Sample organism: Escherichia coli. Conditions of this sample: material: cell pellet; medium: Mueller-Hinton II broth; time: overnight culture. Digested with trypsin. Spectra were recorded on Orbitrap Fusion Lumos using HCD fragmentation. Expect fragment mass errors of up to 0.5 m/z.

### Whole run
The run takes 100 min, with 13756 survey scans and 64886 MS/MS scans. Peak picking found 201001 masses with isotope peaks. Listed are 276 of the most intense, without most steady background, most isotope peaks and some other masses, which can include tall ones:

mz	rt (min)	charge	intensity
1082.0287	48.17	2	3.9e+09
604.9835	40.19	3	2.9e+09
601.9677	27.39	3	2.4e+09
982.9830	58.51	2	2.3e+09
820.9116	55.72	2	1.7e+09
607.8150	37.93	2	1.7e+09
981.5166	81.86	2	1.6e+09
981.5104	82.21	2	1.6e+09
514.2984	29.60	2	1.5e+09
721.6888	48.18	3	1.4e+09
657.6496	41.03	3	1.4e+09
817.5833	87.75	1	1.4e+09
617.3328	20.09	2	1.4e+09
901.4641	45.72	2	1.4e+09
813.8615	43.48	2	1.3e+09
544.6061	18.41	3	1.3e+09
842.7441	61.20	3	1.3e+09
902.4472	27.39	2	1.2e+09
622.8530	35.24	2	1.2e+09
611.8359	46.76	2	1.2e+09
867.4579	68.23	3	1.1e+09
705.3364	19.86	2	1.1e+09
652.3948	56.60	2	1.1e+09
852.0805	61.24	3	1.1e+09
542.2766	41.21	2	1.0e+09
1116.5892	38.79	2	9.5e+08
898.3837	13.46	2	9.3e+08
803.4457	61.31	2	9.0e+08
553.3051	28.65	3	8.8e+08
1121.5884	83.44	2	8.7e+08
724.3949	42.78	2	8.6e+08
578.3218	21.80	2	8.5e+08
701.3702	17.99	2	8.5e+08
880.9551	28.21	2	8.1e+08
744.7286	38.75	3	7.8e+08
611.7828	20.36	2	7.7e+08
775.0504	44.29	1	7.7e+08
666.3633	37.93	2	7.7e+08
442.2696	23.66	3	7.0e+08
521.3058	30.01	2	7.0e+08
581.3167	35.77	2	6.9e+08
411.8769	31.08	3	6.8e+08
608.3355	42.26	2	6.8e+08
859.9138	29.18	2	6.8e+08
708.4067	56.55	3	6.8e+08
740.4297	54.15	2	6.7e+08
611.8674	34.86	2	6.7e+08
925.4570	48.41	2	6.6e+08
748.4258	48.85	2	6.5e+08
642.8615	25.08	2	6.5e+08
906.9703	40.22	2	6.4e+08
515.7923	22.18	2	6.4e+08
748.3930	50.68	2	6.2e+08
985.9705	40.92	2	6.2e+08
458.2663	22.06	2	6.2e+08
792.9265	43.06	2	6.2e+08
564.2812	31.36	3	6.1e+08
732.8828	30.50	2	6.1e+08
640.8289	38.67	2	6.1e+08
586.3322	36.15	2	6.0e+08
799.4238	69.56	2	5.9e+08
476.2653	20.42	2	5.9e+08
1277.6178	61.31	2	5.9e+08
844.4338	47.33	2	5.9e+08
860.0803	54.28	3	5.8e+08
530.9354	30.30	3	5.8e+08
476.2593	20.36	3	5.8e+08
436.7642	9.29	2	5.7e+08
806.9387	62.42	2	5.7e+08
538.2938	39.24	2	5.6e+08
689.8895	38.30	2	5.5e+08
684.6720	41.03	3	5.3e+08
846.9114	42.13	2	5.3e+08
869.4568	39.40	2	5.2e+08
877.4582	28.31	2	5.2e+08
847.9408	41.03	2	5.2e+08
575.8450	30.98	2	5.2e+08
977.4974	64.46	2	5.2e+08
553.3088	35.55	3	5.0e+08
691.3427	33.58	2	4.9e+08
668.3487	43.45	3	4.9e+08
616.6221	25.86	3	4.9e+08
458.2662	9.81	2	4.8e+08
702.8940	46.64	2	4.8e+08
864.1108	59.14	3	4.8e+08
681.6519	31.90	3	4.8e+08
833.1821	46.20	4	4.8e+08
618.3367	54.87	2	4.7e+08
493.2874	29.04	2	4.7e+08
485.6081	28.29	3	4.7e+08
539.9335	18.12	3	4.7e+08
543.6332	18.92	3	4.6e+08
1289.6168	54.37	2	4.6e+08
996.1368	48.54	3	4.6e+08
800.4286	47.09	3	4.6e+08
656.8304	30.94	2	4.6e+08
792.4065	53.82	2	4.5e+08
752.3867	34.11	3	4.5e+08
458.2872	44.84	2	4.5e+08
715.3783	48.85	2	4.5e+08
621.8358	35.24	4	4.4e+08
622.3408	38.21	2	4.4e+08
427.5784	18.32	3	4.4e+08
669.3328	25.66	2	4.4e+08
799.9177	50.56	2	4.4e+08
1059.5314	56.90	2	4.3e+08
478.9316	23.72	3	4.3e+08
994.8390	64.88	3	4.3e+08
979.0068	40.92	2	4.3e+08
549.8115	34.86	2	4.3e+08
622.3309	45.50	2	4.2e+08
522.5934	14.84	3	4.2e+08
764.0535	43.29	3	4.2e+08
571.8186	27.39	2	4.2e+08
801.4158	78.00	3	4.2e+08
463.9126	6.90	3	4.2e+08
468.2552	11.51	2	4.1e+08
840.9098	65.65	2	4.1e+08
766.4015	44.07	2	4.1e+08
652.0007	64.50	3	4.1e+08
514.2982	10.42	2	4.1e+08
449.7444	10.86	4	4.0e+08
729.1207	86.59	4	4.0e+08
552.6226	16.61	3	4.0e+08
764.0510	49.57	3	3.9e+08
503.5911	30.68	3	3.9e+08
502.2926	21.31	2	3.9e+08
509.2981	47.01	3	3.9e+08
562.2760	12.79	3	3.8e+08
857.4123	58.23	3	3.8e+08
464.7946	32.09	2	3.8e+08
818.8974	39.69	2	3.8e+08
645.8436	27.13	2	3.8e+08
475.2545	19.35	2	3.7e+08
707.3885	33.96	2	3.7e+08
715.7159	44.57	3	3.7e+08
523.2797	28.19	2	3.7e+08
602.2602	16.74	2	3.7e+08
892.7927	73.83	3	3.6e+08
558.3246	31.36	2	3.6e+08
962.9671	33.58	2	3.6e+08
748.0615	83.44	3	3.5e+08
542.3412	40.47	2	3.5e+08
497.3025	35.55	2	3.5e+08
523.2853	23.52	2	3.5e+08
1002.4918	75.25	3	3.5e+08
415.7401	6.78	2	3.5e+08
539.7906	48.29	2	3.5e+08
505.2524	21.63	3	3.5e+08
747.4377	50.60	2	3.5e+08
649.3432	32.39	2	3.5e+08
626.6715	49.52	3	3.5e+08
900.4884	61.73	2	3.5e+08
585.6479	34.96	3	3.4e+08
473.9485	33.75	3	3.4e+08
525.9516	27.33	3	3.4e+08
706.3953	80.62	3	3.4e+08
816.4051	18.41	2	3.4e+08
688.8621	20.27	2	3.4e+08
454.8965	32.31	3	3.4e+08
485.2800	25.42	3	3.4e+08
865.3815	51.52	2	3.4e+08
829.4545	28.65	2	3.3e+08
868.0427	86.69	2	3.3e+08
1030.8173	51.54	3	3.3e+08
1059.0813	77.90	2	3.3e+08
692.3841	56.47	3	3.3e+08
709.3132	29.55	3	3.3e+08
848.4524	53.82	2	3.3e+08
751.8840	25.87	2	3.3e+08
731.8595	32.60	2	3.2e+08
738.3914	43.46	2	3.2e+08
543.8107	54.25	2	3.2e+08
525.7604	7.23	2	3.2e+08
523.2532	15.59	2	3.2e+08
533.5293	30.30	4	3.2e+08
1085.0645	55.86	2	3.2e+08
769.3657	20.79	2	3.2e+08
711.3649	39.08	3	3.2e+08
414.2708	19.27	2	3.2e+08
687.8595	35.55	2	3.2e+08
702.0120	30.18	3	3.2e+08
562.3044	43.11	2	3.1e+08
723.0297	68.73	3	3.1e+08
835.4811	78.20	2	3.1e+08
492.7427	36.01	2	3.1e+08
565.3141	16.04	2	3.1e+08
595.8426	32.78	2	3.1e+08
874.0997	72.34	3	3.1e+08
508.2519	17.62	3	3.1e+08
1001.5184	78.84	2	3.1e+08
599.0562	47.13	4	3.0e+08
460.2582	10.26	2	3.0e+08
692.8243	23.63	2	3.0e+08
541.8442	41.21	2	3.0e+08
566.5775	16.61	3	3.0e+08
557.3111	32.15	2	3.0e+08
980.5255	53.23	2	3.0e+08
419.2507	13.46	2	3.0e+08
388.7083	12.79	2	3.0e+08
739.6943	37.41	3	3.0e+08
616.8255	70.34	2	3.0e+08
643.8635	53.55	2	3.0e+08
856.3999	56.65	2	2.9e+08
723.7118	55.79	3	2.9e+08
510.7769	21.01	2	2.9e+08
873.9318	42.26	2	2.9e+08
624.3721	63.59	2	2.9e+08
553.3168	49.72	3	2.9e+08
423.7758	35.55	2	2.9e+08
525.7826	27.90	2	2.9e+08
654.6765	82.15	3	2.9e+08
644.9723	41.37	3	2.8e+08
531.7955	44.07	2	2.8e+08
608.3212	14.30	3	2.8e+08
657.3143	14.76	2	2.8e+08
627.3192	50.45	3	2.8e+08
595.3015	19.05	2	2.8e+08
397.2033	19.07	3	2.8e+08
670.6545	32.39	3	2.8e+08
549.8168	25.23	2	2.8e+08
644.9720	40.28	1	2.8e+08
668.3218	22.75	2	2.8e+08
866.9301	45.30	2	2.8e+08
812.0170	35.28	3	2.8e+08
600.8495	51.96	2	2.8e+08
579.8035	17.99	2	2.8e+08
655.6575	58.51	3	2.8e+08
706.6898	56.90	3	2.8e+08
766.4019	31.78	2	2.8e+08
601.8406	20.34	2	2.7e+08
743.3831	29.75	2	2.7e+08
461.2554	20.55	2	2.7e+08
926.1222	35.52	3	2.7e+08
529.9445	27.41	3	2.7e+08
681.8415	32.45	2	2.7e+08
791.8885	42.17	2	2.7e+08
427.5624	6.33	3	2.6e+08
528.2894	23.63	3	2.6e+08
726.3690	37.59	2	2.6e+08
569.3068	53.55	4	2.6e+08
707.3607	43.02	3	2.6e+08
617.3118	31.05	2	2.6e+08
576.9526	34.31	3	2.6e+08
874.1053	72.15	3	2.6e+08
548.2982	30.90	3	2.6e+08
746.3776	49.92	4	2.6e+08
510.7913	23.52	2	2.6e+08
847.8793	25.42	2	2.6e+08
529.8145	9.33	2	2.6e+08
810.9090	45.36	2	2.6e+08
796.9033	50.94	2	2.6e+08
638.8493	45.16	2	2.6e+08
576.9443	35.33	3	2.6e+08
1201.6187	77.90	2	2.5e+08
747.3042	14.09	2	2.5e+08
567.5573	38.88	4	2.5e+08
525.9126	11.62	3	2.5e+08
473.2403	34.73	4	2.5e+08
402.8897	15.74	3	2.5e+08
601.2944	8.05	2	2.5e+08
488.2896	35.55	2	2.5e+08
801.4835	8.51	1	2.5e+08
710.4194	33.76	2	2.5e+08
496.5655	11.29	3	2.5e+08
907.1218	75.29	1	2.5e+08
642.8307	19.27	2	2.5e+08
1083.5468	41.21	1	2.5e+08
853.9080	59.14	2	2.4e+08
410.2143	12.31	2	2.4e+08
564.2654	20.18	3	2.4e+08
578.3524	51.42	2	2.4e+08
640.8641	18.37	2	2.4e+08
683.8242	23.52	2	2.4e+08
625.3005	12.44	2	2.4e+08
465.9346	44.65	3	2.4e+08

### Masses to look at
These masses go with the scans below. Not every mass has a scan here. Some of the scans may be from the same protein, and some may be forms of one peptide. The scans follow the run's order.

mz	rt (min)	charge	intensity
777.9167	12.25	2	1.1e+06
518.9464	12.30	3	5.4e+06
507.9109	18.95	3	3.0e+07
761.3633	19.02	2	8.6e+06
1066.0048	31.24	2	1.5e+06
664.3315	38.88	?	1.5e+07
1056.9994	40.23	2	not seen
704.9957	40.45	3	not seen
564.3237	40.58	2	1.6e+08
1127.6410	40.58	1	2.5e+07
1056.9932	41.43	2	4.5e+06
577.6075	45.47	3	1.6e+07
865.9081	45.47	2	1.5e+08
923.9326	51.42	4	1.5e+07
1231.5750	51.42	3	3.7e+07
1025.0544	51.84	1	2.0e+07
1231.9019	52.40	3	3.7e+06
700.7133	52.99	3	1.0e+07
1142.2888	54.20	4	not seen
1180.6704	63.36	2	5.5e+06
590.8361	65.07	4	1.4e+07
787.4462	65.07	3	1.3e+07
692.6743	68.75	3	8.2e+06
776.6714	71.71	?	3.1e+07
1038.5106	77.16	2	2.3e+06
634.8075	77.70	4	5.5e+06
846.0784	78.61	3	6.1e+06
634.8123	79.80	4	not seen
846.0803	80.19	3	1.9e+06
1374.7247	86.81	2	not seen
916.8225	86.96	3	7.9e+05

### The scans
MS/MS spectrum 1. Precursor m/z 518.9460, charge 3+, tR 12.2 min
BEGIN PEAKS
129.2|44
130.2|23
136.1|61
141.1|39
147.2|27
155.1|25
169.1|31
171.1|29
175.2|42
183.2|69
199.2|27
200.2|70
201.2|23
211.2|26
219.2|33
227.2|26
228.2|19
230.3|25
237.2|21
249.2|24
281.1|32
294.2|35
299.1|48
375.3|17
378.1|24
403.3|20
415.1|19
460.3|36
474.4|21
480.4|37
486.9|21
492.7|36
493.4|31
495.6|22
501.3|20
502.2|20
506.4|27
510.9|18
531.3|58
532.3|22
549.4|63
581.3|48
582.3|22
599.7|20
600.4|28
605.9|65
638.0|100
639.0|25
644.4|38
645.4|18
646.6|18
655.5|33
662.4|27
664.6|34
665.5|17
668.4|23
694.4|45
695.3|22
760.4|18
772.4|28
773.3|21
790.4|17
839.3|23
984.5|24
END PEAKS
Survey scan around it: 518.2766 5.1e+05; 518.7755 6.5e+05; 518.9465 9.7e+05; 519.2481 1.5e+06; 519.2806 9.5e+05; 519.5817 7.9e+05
Fragment annotation: [(175.2, "y1"), (403.3, "y3"), (531.3, "y4"), (668.4, "y5"), (984.5, "y8"), (492.7, "y8^2+"), (549.4, "y9^2+"), (599.7, "y10^2+"), (664.6, "y11^2+"), (211.2, "b2-NH3"), (200.2, "a2"), (532.3, "y4 M+1")]
Call: NLETLSQTHKVER, probability 0.99
From: tRNA/tmRNA (uracil-C(5))-methyltransferase (trmA, Q8X723)

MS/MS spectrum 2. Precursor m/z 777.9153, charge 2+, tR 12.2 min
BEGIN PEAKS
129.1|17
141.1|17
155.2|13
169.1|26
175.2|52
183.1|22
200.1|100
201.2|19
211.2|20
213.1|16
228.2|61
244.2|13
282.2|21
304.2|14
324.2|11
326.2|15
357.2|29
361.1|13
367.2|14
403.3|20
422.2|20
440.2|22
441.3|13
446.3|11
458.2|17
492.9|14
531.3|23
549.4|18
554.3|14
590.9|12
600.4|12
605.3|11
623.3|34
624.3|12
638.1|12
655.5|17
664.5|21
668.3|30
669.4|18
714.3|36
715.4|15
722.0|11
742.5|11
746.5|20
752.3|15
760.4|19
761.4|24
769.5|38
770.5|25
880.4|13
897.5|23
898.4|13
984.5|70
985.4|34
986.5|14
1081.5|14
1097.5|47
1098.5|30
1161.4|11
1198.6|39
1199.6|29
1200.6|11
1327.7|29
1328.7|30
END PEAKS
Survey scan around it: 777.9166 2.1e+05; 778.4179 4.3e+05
Same neutral mass as scan 1, in a different charge state and at about the same time. Shared peaks include that scan's y1, y3, y4, y5, y8, y8^2+, y9^2+ and y11^2+.
Fragment annotation: [(175.2, "y1"), (304.2, "y2"), (403.3, "y3"), (531.3, "y4"), (668.3, "y5"), (897.5, "y7"), (984.5, "y8"), (492.9, "y8^2+"), (1097.5, "y9"), (549.4, "y9^2+"), (1198.6, "y10"), (1327.7, "y11"), (664.5, "y11^2+"), (228.2, "b2"), (357.2, "b3"), (458.2, "b4"), (752.3, "y6-NH3"), (880.4, "y7-NH3"), (440.2, "b4-H2O"), (554.3, "b5-NH3"), (200.1, "a2"), (898.4, "y7 M+1"), (985.4, "y8 M+1"), (1098.5, "y9 M+1"), (1199.6, "y10 M+1"), (1328.7, "y11 M+1")]
Call: NLETLSQTHKVER, probability 0.99
From: tRNA/tmRNA (uracil-C(5))-methyltransferase (trmA, Q8X723)

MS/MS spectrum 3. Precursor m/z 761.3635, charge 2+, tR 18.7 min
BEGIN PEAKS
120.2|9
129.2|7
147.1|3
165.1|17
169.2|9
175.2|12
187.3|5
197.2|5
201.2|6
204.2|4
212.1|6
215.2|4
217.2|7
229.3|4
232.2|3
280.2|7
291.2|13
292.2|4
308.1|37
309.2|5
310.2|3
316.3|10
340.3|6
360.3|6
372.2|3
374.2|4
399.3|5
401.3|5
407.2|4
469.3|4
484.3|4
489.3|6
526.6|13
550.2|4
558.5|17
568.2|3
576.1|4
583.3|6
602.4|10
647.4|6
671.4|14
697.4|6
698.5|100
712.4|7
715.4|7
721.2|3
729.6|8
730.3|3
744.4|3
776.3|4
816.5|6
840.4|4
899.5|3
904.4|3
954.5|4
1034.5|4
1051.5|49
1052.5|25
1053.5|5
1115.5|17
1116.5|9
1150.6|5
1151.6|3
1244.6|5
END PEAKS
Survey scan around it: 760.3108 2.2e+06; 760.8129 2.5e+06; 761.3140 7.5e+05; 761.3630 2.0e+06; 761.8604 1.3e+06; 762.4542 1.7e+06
Fragment annotation: [(175.2, "y1"), (401.3, "y3"), (647.4, "y5"), (776.3, "y6"), (904.4, "y7"), (1115.5, "y9"), (558.5, "y9^2+"), (308.1, "b2"), (407.2, "b3"), (291.2, "b2-NH3"), (280.2, "a2"), (1116.5, "y9 M+1")]
Call: FC[Carbamidomethyl]VPNKEVM[Oxidation]PER, probability 0.99
From: S-ribosylhomocysteine lyase (luxS, Q8X902)

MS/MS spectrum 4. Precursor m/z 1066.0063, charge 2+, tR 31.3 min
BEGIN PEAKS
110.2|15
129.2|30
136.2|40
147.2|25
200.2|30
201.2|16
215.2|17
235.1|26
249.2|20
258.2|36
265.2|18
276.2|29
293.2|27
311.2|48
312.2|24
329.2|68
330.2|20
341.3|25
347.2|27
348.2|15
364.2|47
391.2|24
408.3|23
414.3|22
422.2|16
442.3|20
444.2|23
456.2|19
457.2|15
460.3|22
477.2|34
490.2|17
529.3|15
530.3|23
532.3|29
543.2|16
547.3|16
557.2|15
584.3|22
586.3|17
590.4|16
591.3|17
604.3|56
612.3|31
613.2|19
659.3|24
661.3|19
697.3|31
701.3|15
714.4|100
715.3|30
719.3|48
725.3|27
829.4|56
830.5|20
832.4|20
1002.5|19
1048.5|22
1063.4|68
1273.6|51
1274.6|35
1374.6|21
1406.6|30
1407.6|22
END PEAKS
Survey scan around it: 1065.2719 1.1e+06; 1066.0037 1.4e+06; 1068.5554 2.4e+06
Fragment annotation: [(147.2, "y1"), (276.2, "y2"), (347.2, "y3"), (460.3, "y4"), (659.3, "y6"), (1406.6, "y12"), (249.2, "b2"), (612.3, "b5"), (725.3, "b6"), (129.2, "y1-H2O"), (258.2, "y2-H2O"), (442.3, "y4-H2O"), (584.3, "a5"), (697.3, "a6"), (136.2, "immonium Y"), (1407.6, "y12 M+1")]
Call: M[Oxidation]TPEHLPTEQYEAQLAEK, probability 0.99
From: tRNA/tmRNA (uracil-C(5))-methyltransferase (trmA, Q8X723)

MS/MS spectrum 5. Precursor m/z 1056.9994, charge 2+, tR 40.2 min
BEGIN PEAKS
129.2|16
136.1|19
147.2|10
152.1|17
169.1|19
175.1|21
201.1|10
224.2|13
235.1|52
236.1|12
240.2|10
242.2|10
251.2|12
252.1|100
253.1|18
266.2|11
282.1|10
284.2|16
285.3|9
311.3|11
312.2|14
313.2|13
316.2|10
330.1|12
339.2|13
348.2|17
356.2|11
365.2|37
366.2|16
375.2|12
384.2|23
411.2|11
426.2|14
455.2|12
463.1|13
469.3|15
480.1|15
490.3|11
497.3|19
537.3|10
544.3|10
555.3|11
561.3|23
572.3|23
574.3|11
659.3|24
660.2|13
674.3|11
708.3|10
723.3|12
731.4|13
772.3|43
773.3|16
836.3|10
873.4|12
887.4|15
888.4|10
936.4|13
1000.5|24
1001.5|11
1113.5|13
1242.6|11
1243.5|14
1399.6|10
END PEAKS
Fragment annotation: [(175.1, "y1"), (723.3, "y6"), (836.3, "y7"), (252.1, "b2"), (365.2, "b3"), (480.1, "b4"), (537.3, "b5"), (708.3, "b7"), (936.4, "b9"), (375.2, "y3-NH3"), (235.1, "b2-NH3"), (348.2, "b3-NH3"), (463.1, "b4-NH3"), (224.2, "a2")]
Call: NHLN[Deamidated]GNGVEIIDISPM[Oxidation]GC[Carbamidomethyl]R, probability 0.80; N[Deamidated]HLNGNGVEIIDISPM[Oxidation]GC[Carbamidomethyl]R, probability 0.15
The site of the modification is ambiguous.
From: S-ribosylhomocysteine lyase (luxS, Q8X902)

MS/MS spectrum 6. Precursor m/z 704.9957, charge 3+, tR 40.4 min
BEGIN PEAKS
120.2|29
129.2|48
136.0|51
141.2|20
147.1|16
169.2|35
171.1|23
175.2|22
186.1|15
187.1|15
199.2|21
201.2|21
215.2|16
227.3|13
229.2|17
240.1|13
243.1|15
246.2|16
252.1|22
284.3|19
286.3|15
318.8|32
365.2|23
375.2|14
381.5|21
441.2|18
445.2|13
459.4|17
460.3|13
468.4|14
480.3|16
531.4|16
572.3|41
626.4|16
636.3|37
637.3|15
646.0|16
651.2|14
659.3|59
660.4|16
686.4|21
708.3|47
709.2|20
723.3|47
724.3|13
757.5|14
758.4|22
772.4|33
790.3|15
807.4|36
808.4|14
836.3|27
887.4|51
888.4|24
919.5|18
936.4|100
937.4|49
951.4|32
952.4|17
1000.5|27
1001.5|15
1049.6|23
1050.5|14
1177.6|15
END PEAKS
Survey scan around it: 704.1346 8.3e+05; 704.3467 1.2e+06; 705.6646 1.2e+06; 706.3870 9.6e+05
Fragment annotation: [(175.2, "y1"), (636.3, "y5"), (318.8, "y5^2+"), (723.3, "y6"), (836.3, "y7"), (951.4, "y8"), (1177.6, "y10"), (252.1, "b2"), (365.2, "b3"), (480.3, "b4"), (651.2, "b6"), (708.3, "b7"), (807.4, "b8"), (936.4, "b9"), (1049.6, "b10"), (790.3, "b8-NH3"), (637.3, "y5 M+1"), (709.2, "b7 M+1"), (724.3, "y6 M+1"), (808.4, "b8 M+1"), (937.4, "b9 M+1"), (952.4, "y8 M+1"), (1050.5, "b10 M+1")]
Call: NHLN[Deamidated]GNGVEIIDISPM[Oxidation]GC[Carbamidomethyl]R, probability 0.60; NHLNGN[Deamidated]GVEIIDISPM[Oxidation]GC[Carbamidomethyl]R, probability 0.40
The site of the modification is ambiguous.
From: S-ribosylhomocysteine lyase (luxS, Q8X902)

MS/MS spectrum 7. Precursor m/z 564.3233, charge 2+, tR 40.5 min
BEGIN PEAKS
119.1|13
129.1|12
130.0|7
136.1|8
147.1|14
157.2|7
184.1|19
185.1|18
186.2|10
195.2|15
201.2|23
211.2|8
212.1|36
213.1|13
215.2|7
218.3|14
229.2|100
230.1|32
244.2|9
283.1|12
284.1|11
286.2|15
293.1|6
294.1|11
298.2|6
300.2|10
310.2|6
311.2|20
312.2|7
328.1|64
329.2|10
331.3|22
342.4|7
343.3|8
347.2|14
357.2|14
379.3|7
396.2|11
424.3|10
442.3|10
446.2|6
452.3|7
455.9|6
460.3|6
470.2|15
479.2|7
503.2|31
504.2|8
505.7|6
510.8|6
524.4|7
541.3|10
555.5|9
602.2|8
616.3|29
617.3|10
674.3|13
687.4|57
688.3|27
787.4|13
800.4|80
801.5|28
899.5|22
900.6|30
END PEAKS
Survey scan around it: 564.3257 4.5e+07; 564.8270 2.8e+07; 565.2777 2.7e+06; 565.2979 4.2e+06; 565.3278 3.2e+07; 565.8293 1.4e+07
Fragment annotation: [(147.1, "y1"), (218.3, "y2"), (331.3, "y3"), (446.2, "y4"), (503.2, "y5"), (616.3, "y6"), (687.4, "y7"), (800.4, "y8"), (899.5, "y9"), (229.2, "b2"), (328.1, "b3"), (129.1, "y1-H2O"), (212.1, "b2-NH3"), (310.2, "b3-H2O"), (311.2, "b3-NH3"), (424.3, "b4-NH3"), (300.2, "a3"), (555.5, "parent-H2O^2+"), (504.2, "y5 M+1"), (617.3, "y6 M+1"), (688.3, "y7 M+1"), (801.5, "y8 M+1")]
Call: NNVLALGDLAK, probability 0.99
From: Probable hydrolase YcaC (ycaC, P21367)

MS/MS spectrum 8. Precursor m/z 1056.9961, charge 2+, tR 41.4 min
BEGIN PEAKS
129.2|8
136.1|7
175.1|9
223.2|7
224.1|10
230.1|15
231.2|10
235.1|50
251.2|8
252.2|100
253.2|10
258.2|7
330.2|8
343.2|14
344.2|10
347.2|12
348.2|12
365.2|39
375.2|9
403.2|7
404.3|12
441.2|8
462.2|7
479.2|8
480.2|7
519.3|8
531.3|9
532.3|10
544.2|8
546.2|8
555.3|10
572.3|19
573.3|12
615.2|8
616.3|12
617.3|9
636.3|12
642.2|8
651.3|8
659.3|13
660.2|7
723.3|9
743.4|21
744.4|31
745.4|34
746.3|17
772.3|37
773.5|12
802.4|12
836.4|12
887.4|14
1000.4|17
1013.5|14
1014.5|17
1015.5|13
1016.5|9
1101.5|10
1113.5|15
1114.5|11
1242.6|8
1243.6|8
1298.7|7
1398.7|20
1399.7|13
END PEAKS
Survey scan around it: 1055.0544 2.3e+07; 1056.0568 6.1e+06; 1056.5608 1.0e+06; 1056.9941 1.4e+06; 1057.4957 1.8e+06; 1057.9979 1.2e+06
Fragment annotation: [(175.1, "y1"), (636.3, "y5"), (723.3, "y6"), (836.4, "y7"), (252.2, "b2"), (365.2, "b3"), (479.2, "b4"), (651.3, "b6"), (375.2, "y3-NH3"), (235.1, "b2-NH3"), (347.2, "b3-H2O"), (462.2, "b4-NH3"), (519.3, "b5-NH3"), (224.1, "a2")]
Call: NHLNGN[Deamidated]GVEIIDISPM[Oxidation]GC[Carbamidomethyl]R, probability 0.75; NHLN[Deamidated]GNGVEIIDISPM[Oxidation]GC[Carbamidomethyl]R, probability 0.20
The site of the modification is ambiguous.
From: S-ribosylhomocysteine lyase (luxS, Q8X902)

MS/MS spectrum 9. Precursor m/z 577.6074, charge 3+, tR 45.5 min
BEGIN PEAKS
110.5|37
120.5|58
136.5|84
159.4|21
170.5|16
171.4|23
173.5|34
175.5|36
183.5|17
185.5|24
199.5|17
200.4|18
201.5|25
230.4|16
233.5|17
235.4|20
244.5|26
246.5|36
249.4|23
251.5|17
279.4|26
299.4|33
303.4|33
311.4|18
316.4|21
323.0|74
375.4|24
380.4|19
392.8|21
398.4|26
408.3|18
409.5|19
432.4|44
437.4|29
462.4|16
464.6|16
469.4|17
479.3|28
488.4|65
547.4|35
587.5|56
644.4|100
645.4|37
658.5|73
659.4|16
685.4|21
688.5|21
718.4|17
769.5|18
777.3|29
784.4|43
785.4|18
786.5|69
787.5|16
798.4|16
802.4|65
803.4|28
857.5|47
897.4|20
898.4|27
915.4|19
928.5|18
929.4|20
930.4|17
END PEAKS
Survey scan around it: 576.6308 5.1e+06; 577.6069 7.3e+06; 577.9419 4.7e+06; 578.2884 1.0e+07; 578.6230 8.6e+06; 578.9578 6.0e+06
Fragment annotation: [(175.5, "y1"), (303.4, "y2"), (432.4, "y3"), (547.4, "y4"), (644.4, "y5"), (323.0, "y5^2+"), (802.4, "y7"), (915.4, "y8"), (159.4, "b2"), (469.4, "b4"), (929.4, "b8"), (685.4, "b6-H2O"), (120.5, "immonium F"), (136.5, "immonium Y"), (645.4, "y5 M+1"), (803.4, "y7 M+1")]
Call: TGFYM[Oxidation]SLIGTPDEQR, probability 0.99
From: S-ribosylhomocysteine lyase (luxS, Q8X902)

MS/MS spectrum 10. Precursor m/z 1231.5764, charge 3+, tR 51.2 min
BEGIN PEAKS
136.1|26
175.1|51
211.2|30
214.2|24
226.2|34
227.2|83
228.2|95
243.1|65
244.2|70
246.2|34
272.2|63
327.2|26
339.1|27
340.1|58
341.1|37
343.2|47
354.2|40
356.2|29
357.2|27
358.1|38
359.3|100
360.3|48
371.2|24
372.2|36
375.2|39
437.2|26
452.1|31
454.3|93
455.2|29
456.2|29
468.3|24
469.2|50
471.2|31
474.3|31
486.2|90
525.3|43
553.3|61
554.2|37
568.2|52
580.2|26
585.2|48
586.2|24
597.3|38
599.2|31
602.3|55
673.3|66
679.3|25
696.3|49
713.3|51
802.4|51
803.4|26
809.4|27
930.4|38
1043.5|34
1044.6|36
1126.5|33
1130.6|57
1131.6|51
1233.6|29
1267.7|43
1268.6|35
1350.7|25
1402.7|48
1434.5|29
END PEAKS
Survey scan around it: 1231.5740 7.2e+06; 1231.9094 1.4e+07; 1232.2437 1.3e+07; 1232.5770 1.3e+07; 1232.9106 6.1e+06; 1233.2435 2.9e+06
Fragment annotation: [(175.1, "y1"), (246.2, "y2"), (359.3, "y3"), (474.3, "y4"), (602.3, "y5"), (673.3, "y6"), (802.4, "y7"), (930.4, "y8"), (1043.5, "y9"), (1130.6, "y10"), (1267.7, "y11"), (1434.5, "y24^2+"), (228.2, "b2"), (343.2, "b3"), (471.2, "b4"), (585.2, "b5"), (713.3, "b6"), (568.2, "b5-NH3"), (696.3, "b6-NH3"), (809.4, "b7-NH3"), (1350.7, "a12"), (136.1, "immonium Y"), (586.2, "b5 M+1"), (803.4, "y7 M+1"), (1131.6, "y10 M+1"), (1268.6, "y11 M+1")]
Call: VQDQNQIPELNVYQC[Carbamidomethyl]GTYQM[Oxidation]HSLQEAQDIAR, probability 0.99
From: S-ribosylhomocysteine lyase (luxS, Q8X902)

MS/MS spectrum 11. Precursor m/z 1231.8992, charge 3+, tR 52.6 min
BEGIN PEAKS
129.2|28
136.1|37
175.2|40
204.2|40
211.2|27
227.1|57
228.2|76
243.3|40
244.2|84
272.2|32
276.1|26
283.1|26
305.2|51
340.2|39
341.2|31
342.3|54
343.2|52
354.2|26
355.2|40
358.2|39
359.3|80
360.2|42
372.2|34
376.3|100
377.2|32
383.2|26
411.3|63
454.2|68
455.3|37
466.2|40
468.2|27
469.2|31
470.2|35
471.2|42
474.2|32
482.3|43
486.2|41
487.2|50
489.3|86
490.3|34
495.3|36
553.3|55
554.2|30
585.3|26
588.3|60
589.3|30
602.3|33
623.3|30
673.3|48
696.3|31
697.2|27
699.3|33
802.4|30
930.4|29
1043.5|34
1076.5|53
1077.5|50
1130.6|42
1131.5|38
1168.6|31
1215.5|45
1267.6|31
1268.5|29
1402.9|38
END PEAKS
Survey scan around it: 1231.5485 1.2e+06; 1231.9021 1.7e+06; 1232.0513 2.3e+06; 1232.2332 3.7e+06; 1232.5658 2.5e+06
Fragment annotation: [(175.2, "y1"), (359.3, "y3"), (474.2, "y4"), (602.3, "y5"), (673.3, "y6"), (802.4, "y7"), (930.4, "y8"), (1043.5, "y9"), (1130.6, "y10"), (1267.6, "y11"), (228.2, "b2"), (471.2, "b4"), (585.3, "b5"), (211.2, "b2-NH3"), (1076.5, "y18^2+ or b18^2+"), (136.1, "immonium Y"), (1131.5, "y10 M+1"), (1268.5, "y11 M+1")]
Call: VQDQNQ[Deamidated]IPELNVYQC[Carbamidomethyl]GTYQM[Oxidation]HSLQEAQDIAR, probability 0.40; VQDQN[Deamidated]QIPELNVYQC[Carbamidomethyl]GTYQM[Oxidation]HSLQEAQDIAR, probability 0.20; VQDQNQIPELN[Deamidated]VYQC[Carbamidomethyl]GTYQM[Oxidation]HSLQEAQDIAR, probability 0.20; VQDQNQIPELNVYQC[Carbamidomethyl]GTYQM[Oxidation]HSLQEAQDIAR picked at isotope +1, probability 0.10
From: S-ribosylhomocysteine lyase (luxS, Q8X902)

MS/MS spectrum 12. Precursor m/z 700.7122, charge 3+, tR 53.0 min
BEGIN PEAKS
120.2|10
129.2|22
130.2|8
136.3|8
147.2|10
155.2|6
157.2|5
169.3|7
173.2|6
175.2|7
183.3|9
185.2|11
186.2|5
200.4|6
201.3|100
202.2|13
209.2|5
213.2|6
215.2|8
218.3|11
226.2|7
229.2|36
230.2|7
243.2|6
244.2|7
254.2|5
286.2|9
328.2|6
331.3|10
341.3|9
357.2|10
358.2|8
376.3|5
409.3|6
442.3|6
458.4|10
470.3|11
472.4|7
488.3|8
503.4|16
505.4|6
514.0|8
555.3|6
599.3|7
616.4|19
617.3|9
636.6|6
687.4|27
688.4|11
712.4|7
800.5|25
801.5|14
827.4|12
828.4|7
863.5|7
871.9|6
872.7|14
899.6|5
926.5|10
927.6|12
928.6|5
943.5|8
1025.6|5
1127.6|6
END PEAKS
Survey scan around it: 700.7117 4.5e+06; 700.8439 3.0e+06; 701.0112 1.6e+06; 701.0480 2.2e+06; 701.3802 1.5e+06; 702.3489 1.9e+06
Relative to scan 7, the neutral mass is about 972.48 Da heavier. Shared peaks include that scan's y1, y2, y3, y5, y6, y7, y8 and y9.
Fragment annotation: [(147.2, "y1"), (218.3, "y2"), (331.3, "y3"), (503.4, "y5"), (616.4, "y6"), (687.4, "y7"), (800.5, "y8"), (899.6, "y9"), (1127.6, "y11"), (229.2, "b2"), (129.2, "y1-H2O"), (555.3, "y11-H2O^2+"), (927.6, "y17-H2O^2+"), (827.4, "b7-H2O"), (201.3, "a2"), (120.2, "immonium F"), (617.3, "y6 M+1"), (688.4, "y7 M+1"), (801.5, "y8 M+1")]
Call: DIEPDKFKNNVLALGDLAK, probability 0.90
From: Probable hydrolase YcaC (ycaC, P21367)

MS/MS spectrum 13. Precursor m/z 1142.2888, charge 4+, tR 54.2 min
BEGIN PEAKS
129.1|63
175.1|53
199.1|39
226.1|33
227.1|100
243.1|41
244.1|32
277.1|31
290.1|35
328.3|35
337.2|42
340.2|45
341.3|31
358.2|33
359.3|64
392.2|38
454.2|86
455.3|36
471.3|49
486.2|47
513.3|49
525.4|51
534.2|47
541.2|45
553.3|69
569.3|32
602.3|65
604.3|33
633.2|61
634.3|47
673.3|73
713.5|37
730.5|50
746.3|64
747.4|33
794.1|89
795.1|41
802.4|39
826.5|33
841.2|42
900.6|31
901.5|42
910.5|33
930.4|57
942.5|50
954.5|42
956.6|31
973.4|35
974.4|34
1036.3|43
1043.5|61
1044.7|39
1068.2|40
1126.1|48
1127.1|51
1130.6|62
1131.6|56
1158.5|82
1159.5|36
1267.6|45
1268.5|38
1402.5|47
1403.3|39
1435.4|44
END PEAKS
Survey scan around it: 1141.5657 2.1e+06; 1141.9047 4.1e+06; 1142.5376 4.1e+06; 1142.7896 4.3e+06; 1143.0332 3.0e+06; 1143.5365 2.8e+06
Relative to scan 10, this peptide measures about 873.42 Da heavier. Shared peaks include scan 10's y3, y5, y6, y7, y8, y9, y10 and y11.
Fragment annotation: [(175.1, "y1"), (359.3, "y3"), (602.3, "y5"), (673.3, "y6"), (802.4, "y7"), (930.4, "y8"), (1043.5, "y9"), (1130.6, "y10"), (1267.6, "y11"), (290.1, "b3"), (534.2, "b5"), (633.2, "b6"), (746.3, "b7"), (973.4, "b9"), (747.4, "b7 M+1"), (1044.7, "y9 M+1"), (1131.6, "y10 M+1"), (1268.5, "y11 M+1")]
Call: AAM[Oxidation]EDVLKVQDQNQIPELNVYQC[Carbamidomethyl]GTYQM[Oxidation]HSLQEAQDIAR, probability 0.90
From: S-ribosylhomocysteine lyase (luxS, Q8X902)

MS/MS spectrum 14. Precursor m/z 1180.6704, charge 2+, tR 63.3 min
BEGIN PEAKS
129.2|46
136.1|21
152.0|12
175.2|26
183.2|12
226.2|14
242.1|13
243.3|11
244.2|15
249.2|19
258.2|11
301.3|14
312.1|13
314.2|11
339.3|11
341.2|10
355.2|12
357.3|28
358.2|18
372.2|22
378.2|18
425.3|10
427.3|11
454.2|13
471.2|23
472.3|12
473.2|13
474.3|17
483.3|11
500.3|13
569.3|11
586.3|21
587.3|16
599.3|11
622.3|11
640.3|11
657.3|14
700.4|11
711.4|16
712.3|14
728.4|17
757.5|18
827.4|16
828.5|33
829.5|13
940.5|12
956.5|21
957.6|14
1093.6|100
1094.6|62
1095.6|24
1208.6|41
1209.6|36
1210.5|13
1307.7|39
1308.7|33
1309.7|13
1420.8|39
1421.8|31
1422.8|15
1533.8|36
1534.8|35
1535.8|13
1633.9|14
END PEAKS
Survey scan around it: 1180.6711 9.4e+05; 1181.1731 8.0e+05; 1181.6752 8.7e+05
Fragment annotation: [(175.2, "y1"), (474.3, "y4"), (587.3, "y5"), (757.5, "y7"), (828.5, "y8"), (956.5, "y9"), (1093.6, "y10"), (1208.6, "y11"), (1307.7, "y12"), (1420.8, "y13"), (1533.8, "y14"), (357.3, "b3"), (471.2, "b4"), (586.3, "b5"), (657.3, "b6"), (728.4, "b7"), (827.4, "b8"), (940.5, "b9"), (339.3, "b3-H2O"), (454.2, "b4-NH3"), (569.3, "b5-NH3"), (640.3, "b6-NH3"), (700.4, "y6 or a7"), (711.4, "b7-NH3 or y13^2+"), (829.5, "y8 M+1"), (957.6, "y9 M+1"), (1094.6, "y10 M+1"), (1209.6, "y11 M+1"), (1308.7, "y12 M+1"), (1421.8, "y13 M+1"), (1534.8, "y14 M+1")]
Call: LDKNDAAVLLVDHQAGLLSLVR, probability 0.99
From: Probable hydrolase YcaC (ycaC, P21367)

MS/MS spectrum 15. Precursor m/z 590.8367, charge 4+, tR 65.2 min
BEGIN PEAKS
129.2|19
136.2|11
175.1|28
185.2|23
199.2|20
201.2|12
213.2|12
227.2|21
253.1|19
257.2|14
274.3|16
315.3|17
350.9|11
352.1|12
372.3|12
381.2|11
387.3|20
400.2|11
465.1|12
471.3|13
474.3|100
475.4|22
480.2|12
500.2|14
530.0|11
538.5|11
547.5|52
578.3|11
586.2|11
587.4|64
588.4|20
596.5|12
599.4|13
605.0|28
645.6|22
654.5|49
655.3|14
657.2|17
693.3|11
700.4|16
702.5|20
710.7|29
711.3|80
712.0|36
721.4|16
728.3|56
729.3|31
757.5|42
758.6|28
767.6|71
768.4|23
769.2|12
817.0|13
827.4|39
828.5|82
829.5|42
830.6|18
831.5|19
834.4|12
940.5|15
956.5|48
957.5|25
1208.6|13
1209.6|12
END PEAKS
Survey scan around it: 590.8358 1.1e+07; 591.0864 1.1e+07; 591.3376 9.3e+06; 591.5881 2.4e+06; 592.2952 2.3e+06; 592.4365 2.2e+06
Same neutral mass as scan 14, in a different charge state, but 2 min later. Recurring here: that scan's b9, y1, y4, y5, y7, y8, y9 and y11.
Fragment annotation: [(175.1, "y1"), (274.3, "y2"), (387.3, "y3"), (474.3, "y4"), (587.4, "y5"), (700.4, "y6"), (350.9, "y6^2+"), (757.5, "y7"), (828.5, "y8"), (956.5, "y9"), (547.5, "y10^2+"), (1208.6, "y11"), (605.0, "y11^2+"), (654.5, "y12^2+"), (767.6, "y14^2+"), (817.0, "y15^2+"), (471.3, "b4"), (586.2, "b5"), (657.2, "b6"), (728.3, "b7"), (827.4, "b8"), (940.5, "b9"), (201.2, "a2"), (711.3, "y13^2+ or b7-NH3"), (475.4, "y4 M+1"), (588.4, "y5 M+1"), (729.3, "b7 M+1"), (829.5, "y8 M+1"), (957.5, "y9 M+1"), (1209.6, "y11 M+1")]
Call: LDKNDAAVLLVDHQAGLLSLVR, probability 0.99
From: Probable hydrolase YcaC (ycaC, P21367)

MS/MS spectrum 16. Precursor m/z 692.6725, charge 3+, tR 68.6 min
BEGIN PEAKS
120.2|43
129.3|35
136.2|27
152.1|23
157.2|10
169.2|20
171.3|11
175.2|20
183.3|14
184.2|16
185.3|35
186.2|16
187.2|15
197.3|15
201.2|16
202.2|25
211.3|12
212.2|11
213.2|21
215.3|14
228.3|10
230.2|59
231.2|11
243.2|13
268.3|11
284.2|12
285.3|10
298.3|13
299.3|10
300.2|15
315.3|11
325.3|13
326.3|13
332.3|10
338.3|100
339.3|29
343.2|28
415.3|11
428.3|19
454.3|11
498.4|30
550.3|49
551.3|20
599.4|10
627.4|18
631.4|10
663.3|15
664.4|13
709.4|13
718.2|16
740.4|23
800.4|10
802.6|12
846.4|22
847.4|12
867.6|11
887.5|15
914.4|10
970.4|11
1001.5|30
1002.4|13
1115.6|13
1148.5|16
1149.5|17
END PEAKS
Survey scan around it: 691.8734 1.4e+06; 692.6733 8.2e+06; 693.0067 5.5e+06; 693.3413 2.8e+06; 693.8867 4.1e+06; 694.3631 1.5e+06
Fragment annotation: [(175.2, "y1"), (338.3, "y2"), (550.3, "y4"), (663.3, "y5"), (332.3, "y5^2+"), (800.4, "y6"), (718.2, "y12^2+"), (867.6, "y15^2+"), (230.2, "b2"), (343.2, "b3"), (157.2, "y1-H2O"), (454.3, "b4-H2O"), (202.2, "a2"), (315.3, "a3"), (120.2, "immonium F"), (136.2, "immonium Y"), (551.3, "y4 M+1")]
Call: NDIEGLATLFSN[Deamidated]HIPDYR, probability 0.30; NDIEGLATLFSNHIPDYR picked at isotope +1, probability 0.05; something unlisted, probability 0.65
Either deamidation, or the instrument picked a heavier isotope.
From: Probable hydrolase YcaC (ycaC, P21367), if the peptide is right

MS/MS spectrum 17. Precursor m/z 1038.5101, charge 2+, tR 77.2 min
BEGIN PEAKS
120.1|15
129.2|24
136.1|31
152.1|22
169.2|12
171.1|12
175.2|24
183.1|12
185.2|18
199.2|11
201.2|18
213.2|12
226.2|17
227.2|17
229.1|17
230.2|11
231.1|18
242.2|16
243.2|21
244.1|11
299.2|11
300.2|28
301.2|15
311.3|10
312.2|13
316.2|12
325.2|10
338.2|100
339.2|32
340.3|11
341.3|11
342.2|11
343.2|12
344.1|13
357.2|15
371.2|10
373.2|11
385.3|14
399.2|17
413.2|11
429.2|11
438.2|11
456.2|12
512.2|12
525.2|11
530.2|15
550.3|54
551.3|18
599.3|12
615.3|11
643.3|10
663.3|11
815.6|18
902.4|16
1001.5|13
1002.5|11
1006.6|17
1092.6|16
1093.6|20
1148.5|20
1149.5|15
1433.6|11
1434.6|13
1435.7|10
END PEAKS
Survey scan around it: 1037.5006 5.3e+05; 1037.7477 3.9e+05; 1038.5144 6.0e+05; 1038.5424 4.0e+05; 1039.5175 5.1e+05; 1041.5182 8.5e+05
Fragment annotation: [(175.2, "y1"), (338.2, "y2"), (550.3, "y4"), (663.3, "y5"), (1001.5, "y8"), (1148.5, "y9"), (1433.6, "y12"), (231.1, "b2"), (344.1, "b3"), (530.2, "b5"), (643.3, "b6"), (456.2, "b4-NH3"), (512.2, "b5-H2O"), (316.2, "a3"), (615.3, "a6"), (120.1, "immonium F"), (136.1, "immonium Y"), (551.3, "y4 M+1"), (1002.5, "y8 M+1"), (1149.5, "y9 M+1")]
Call: N[Deamidated]DIEGLATLFSNHIPDYR, probability 0.80; something unlisted, probability 0.20
From: Probable hydrolase YcaC (ycaC, P21367), if the peptide is right

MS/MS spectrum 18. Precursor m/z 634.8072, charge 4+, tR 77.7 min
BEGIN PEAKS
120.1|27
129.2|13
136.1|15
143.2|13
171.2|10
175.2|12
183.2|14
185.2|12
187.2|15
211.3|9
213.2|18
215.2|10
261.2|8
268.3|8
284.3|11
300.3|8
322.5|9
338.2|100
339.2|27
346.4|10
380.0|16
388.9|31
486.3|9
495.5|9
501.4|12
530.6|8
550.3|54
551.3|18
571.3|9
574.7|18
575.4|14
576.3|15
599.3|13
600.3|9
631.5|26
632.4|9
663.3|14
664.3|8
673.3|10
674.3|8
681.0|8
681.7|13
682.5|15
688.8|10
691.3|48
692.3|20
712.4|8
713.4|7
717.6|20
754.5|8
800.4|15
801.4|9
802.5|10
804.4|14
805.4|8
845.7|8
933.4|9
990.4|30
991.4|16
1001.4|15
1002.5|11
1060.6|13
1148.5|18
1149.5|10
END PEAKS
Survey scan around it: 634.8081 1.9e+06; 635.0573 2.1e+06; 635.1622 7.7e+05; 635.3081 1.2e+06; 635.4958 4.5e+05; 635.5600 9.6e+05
Fragment annotation: [(175.2, "y1"), (338.2, "y2"), (550.3, "y4"), (663.3, "y5"), (800.4, "y6"), (1001.4, "y8"), (501.4, "y8^2+"), (1148.5, "y9"), (631.5, "y10^2+"), (681.7, "y11^2+"), (717.6, "y12^2+"), (802.5, "y14^2+"), (576.3, "b4"), (691.3, "b5"), (346.4, "b5^2+"), (804.4, "b6"), (933.4, "b7"), (990.4, "b8"), (120.1, "immonium F"), (136.1, "immonium Y"), (551.3, "y4 M+1"), (664.3, "y5 M+1"), (692.3, "b5 M+1"), (801.4, "y6 M+1"), (805.4, "b6 M+1"), (991.4, "b8 M+1"), (1002.5, "y8 M+1"), (1149.5, "y9 M+1")]
Call: DW[Trp->Kynurenin]RNDIEGLATLFSNHIPDYR, probability 0.80; something unlisted, probability 0.20
From: Probable hydrolase YcaC (ycaC, P21367), if the peptide is right

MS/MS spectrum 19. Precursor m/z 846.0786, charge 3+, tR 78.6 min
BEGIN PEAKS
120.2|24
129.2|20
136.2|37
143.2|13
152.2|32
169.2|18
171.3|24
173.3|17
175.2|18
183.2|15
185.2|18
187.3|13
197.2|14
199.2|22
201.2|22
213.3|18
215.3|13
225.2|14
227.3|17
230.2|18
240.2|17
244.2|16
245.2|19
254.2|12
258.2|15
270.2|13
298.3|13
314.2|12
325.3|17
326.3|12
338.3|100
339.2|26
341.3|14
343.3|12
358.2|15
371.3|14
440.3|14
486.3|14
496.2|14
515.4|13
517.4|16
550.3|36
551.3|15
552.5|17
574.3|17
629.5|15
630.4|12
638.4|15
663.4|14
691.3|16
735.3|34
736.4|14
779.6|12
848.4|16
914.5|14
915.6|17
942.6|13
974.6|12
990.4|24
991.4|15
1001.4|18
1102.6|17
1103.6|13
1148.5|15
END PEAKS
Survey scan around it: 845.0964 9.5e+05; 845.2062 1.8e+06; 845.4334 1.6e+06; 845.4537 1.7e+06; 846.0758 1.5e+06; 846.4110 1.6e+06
Fragment annotation: [(175.2, "y1"), (338.3, "y2"), (227.3, "y3^2+"), (550.3, "y4"), (663.4, "y5"), (914.5, "y7"), (1001.4, "y8"), (1148.5, "y9"), (691.3, "b5"), (990.4, "b8"), (552.5, "b9^2+"), (638.4, "b11^2+"), (629.5, "b11-H2O^2+"), (120.2, "immonium F"), (136.2, "immonium Y"), (551.3, "y4 M+1"), (991.4, "b8 M+1")]
Call: DW[Trp->Kynurenin]RNDIEGLATLFSNHIPDYR, probability 0.80; something unlisted, probability 0.20
From: Probable hydrolase YcaC (ycaC, P21367), if the peptide is right

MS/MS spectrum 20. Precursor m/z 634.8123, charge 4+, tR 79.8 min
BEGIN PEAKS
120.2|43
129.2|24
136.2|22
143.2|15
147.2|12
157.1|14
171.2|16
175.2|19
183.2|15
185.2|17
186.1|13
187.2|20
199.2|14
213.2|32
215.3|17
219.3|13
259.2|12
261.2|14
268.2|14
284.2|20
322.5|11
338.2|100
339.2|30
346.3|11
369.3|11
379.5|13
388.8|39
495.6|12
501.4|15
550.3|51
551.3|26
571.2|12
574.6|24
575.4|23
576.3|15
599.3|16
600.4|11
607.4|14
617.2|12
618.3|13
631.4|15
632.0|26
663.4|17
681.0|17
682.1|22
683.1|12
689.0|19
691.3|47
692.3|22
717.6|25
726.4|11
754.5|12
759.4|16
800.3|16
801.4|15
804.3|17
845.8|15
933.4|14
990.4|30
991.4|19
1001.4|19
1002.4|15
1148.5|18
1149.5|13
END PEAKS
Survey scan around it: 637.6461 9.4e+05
Fragment annotation: [(175.2, "y1"), (338.2, "y2"), (550.3, "y4"), (663.4, "y5"), (800.3, "y6"), (1001.4, "y8"), (501.4, "y8^2+"), (1148.5, "y9"), (631.4, "y10^2+"), (682.1, "y11^2+"), (717.6, "y12^2+"), (691.3, "b5"), (346.3, "b5^2+"), (804.3, "b6"), (933.4, "b7"), (990.4, "b8"), (759.4, "b13-H2O^2+"), (120.2, "immonium F"), (136.2, "immonium Y"), (692.3, "b5 M+1"), (991.4, "b8 M+1"), (1002.4, "y8 M+1"), (1149.5, "y9 M+1")]
Call: DW[Trp->Kynurenin]RNDIEGLATLFSNHIPDYR, probability 0.85; something unlisted, probability 0.15
From: Probable hydrolase YcaC (ycaC, P21367)

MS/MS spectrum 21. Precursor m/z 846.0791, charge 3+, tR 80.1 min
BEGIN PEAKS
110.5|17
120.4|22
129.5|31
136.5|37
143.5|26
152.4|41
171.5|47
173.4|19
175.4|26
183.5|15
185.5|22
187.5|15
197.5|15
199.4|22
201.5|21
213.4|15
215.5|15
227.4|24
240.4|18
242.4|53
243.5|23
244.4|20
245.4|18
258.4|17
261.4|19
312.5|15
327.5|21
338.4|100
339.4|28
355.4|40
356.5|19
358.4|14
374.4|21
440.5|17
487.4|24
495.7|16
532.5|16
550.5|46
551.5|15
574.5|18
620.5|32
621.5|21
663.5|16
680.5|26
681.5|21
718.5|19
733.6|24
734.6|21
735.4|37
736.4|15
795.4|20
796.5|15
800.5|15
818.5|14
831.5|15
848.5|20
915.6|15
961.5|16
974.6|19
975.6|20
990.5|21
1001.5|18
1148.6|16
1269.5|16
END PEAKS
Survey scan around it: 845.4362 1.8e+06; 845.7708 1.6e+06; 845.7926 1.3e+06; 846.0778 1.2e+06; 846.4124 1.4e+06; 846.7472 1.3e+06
Same neutral mass as scan 20, in a different charge state and at about the same time. The peaks in common include scan 20's b8, y1, y2, y4, y6, y8 and y9.
Fragment annotation: [(175.4, "y1"), (338.4, "y2"), (227.4, "y3^2+"), (550.5, "y4"), (800.5, "y6"), (1001.5, "y8"), (1148.6, "y9"), (990.5, "b8"), (532.5, "y4-H2O"), (915.6, "b7-H2O"), (110.5, "immonium H"), (120.4, "immonium F"), (136.5, "immonium Y"), (551.5, "y4 M+1")]
Call: DW[Trp->Kynurenin]RNDIEGLATLFSNHIPDYR, probability 0.80; something unlisted, probability 0.20
From: Probable hydrolase YcaC (ycaC, P21367), if the peptide is right

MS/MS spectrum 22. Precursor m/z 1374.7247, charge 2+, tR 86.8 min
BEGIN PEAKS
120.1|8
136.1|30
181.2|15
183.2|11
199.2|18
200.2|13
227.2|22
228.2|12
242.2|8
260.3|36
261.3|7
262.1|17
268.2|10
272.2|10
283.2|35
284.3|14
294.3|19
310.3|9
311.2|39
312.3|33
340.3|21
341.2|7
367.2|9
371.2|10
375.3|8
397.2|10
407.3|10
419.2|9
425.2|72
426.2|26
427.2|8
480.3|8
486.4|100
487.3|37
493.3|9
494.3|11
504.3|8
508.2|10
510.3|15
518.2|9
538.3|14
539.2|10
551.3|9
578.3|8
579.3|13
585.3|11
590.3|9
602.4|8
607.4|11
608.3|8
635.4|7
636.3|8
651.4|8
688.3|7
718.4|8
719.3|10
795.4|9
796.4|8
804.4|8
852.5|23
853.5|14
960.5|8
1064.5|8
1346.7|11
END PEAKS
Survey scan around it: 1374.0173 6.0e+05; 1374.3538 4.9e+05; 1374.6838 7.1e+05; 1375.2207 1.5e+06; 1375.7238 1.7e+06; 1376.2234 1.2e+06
Fragment annotation: [(260.3, "y2"), (486.4, "y4"), (585.3, "y5"), (795.4, "y7"), (852.5, "y8"), (311.2, "b2"), (425.2, "b3"), (538.3, "b4"), (635.4, "b5"), (242.2, "y2-H2O"), (371.2, "y3-H2O"), (602.4, "y12-H2O^2+"), (407.3, "b3-H2O"), (718.4, "b6-H2O"), (719.3, "b6-NH3"), (283.2, "a2"), (397.2, "a3"), (510.3, "a4"), (607.4, "a5"), (120.1, "immonium F"), (426.2, "b3 M+1"), (487.3, "y4 M+1"), (853.5, "y8 M+1")]
Call: YFNLPTILTTSFETGPNGPLVPELK, probability 0.90
From: Probable hydrolase YcaC (ycaC, P21367)

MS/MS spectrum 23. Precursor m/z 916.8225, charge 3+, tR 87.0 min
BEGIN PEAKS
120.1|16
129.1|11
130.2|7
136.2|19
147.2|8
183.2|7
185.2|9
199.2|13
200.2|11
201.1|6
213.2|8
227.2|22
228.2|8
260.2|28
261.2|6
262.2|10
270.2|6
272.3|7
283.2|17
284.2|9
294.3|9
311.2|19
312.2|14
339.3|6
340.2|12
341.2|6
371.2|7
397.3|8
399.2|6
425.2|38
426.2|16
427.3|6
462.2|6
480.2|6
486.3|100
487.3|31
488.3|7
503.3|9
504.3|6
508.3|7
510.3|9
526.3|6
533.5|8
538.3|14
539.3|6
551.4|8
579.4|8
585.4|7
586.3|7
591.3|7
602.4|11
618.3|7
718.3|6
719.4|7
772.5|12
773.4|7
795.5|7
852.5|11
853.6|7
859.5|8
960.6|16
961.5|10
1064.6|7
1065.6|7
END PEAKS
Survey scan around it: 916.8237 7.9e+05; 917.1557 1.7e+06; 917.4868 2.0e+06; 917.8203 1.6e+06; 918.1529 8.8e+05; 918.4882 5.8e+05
The same neutral mass as scan 22, in a different charge state and at about the same time. Shared peaks include scan 22's b2, b3, b4, y2, y4, y5, y7 and y8.
Fragment annotation: [(147.2, "y1"), (260.2, "y2"), (486.3, "y4"), (585.4, "y5"), (795.5, "y7"), (852.5, "y8"), (311.2, "b2"), (425.2, "b3"), (538.3, "b4"), (129.1, "y1-H2O"), (371.2, "y3-H2O"), (602.4, "y12-H2O^2+"), (618.3, "b5-NH3"), (718.3, "b6-H2O"), (719.4, "b6-NH3"), (283.2, "a2"), (397.3, "a3"), (120.1, "immonium F"), (136.2, "immonium Y"), (487.3, "y4 M+1"), (539.3, "b4 M+1"), (853.6, "y8 M+1")]
Call: YFNLPTILTTSFETGPNGPLVPELK, probability 0.90
From: Probable hydrolase YcaC (ycaC, P21367)

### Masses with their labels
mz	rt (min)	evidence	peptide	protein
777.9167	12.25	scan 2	NLETLSQTHKVER	trmA
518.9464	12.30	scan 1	NLETLSQTHKVER	trmA
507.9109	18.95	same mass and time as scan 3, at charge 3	FC[Carbamidomethyl]VPNKEVM[Oxidation]PER	luxS
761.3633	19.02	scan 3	FC[Carbamidomethyl]VPNKEVM[Oxidation]PER	luxS
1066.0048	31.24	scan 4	M[Oxidation]TPEHLPTEQYEAQLAEK	trmA
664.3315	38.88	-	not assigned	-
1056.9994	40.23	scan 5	NHLN[Deamidated]GNGVEIIDISPM[Oxidation]GC[Carbamidomethyl]R (site uncertain)	luxS
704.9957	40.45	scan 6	NHLN[Deamidated]GNGVEIIDISPM[Oxidation]GC[Carbamidomethyl]R (site uncertain)	luxS
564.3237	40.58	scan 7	NNVLALGDLAK	ycaC
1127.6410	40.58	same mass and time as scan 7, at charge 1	NNVLALGDLAK	ycaC
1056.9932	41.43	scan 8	NHLNGN[Deamidated]GVEIIDISPM[Oxidation]GC[Carbamidomethyl]R (site uncertain)	luxS
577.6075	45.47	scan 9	TGFYM[Oxidation]SLIGTPDEQR	luxS
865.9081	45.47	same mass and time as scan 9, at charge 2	TGFYM[Oxidation]SLIGTPDEQR	luxS
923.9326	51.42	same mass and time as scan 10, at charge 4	VQDQNQIPELNVYQC[Carbamidomethyl]GTYQM[Oxidation]HSLQEAQDIAR	luxS
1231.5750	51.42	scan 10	VQDQNQIPELNVYQC[Carbamidomethyl]GTYQM[Oxidation]HSLQEAQDIAR	luxS
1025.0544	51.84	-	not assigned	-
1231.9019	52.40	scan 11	VQDQNQ[Deamidated]IPELNVYQC[Carbamidomethyl]GTYQM[Oxidation]HSLQEAQDIAR (modification uncertain)	luxS
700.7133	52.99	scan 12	DIEPDKFKNNVLALGDLAK	ycaC
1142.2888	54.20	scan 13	AAM[Oxidation]EDVLKVQDQNQIPELNVYQC[Carbamidomethyl]GTYQM[Oxidation]HSLQEAQDIAR	luxS
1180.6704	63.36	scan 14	LDKNDAAVLLVDHQAGLLSLVR	ycaC
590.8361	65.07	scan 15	LDKNDAAVLLVDHQAGLLSLVR	ycaC
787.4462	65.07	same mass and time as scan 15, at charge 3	LDKNDAAVLLVDHQAGLLSLVR	ycaC
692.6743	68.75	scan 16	NDIEGLATLFSN[Deamidated]HIPDYR (only a guess)	ycaC, if the peptide is right
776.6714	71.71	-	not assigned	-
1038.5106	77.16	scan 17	N[Deamidated]DIEGLATLFSNHIPDYR (uncertain)	ycaC, if the peptide is right
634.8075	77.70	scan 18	DW[Trp->Kynurenin]RNDIEGLATLFSNHIPDYR (uncertain)	ycaC, if the peptide is right
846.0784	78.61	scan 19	DW[Trp->Kynurenin]RNDIEGLATLFSNHIPDYR (uncertain)	ycaC, if the peptide is right
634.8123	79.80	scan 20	DW[Trp->Kynurenin]RNDIEGLATLFSNHIPDYR	ycaC
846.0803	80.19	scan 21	DW[Trp->Kynurenin]RNDIEGLATLFSNHIPDYR (uncertain)	ycaC, if the peptide is right
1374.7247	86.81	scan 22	YFNLPTILTTSFETGPNGPLVPELK	ycaC
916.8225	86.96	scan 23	YFNLPTILTTSFETGPNGPLVPELK	ycaC

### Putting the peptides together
- Scans 1, 2 and 4: 2 peptides of tRNA/tmRNA (uracil-C(5))-methyltransferase (trmA, Q8X723). These scans cover residues 1-18 and 332-344 of its 366 residues.
- Scans 3, 5, 6, 8, 9, 10, 11 and 13: 5 peptides of S-ribosylhomocysteine lyase (luxS, Q8X902). These scans cover residues 40-51, 66-99 and 106-144 of its 171 residues.
- Scans 7, 12, 14, 15, 20, 22 and 23: 5 peptides of Probable hydrolase YcaC (ycaC, P21367). These scans cover residues 8-73 and 175-195 of its 208 residues. Scans 16, 17, 18, 19 and 21 may belong here too.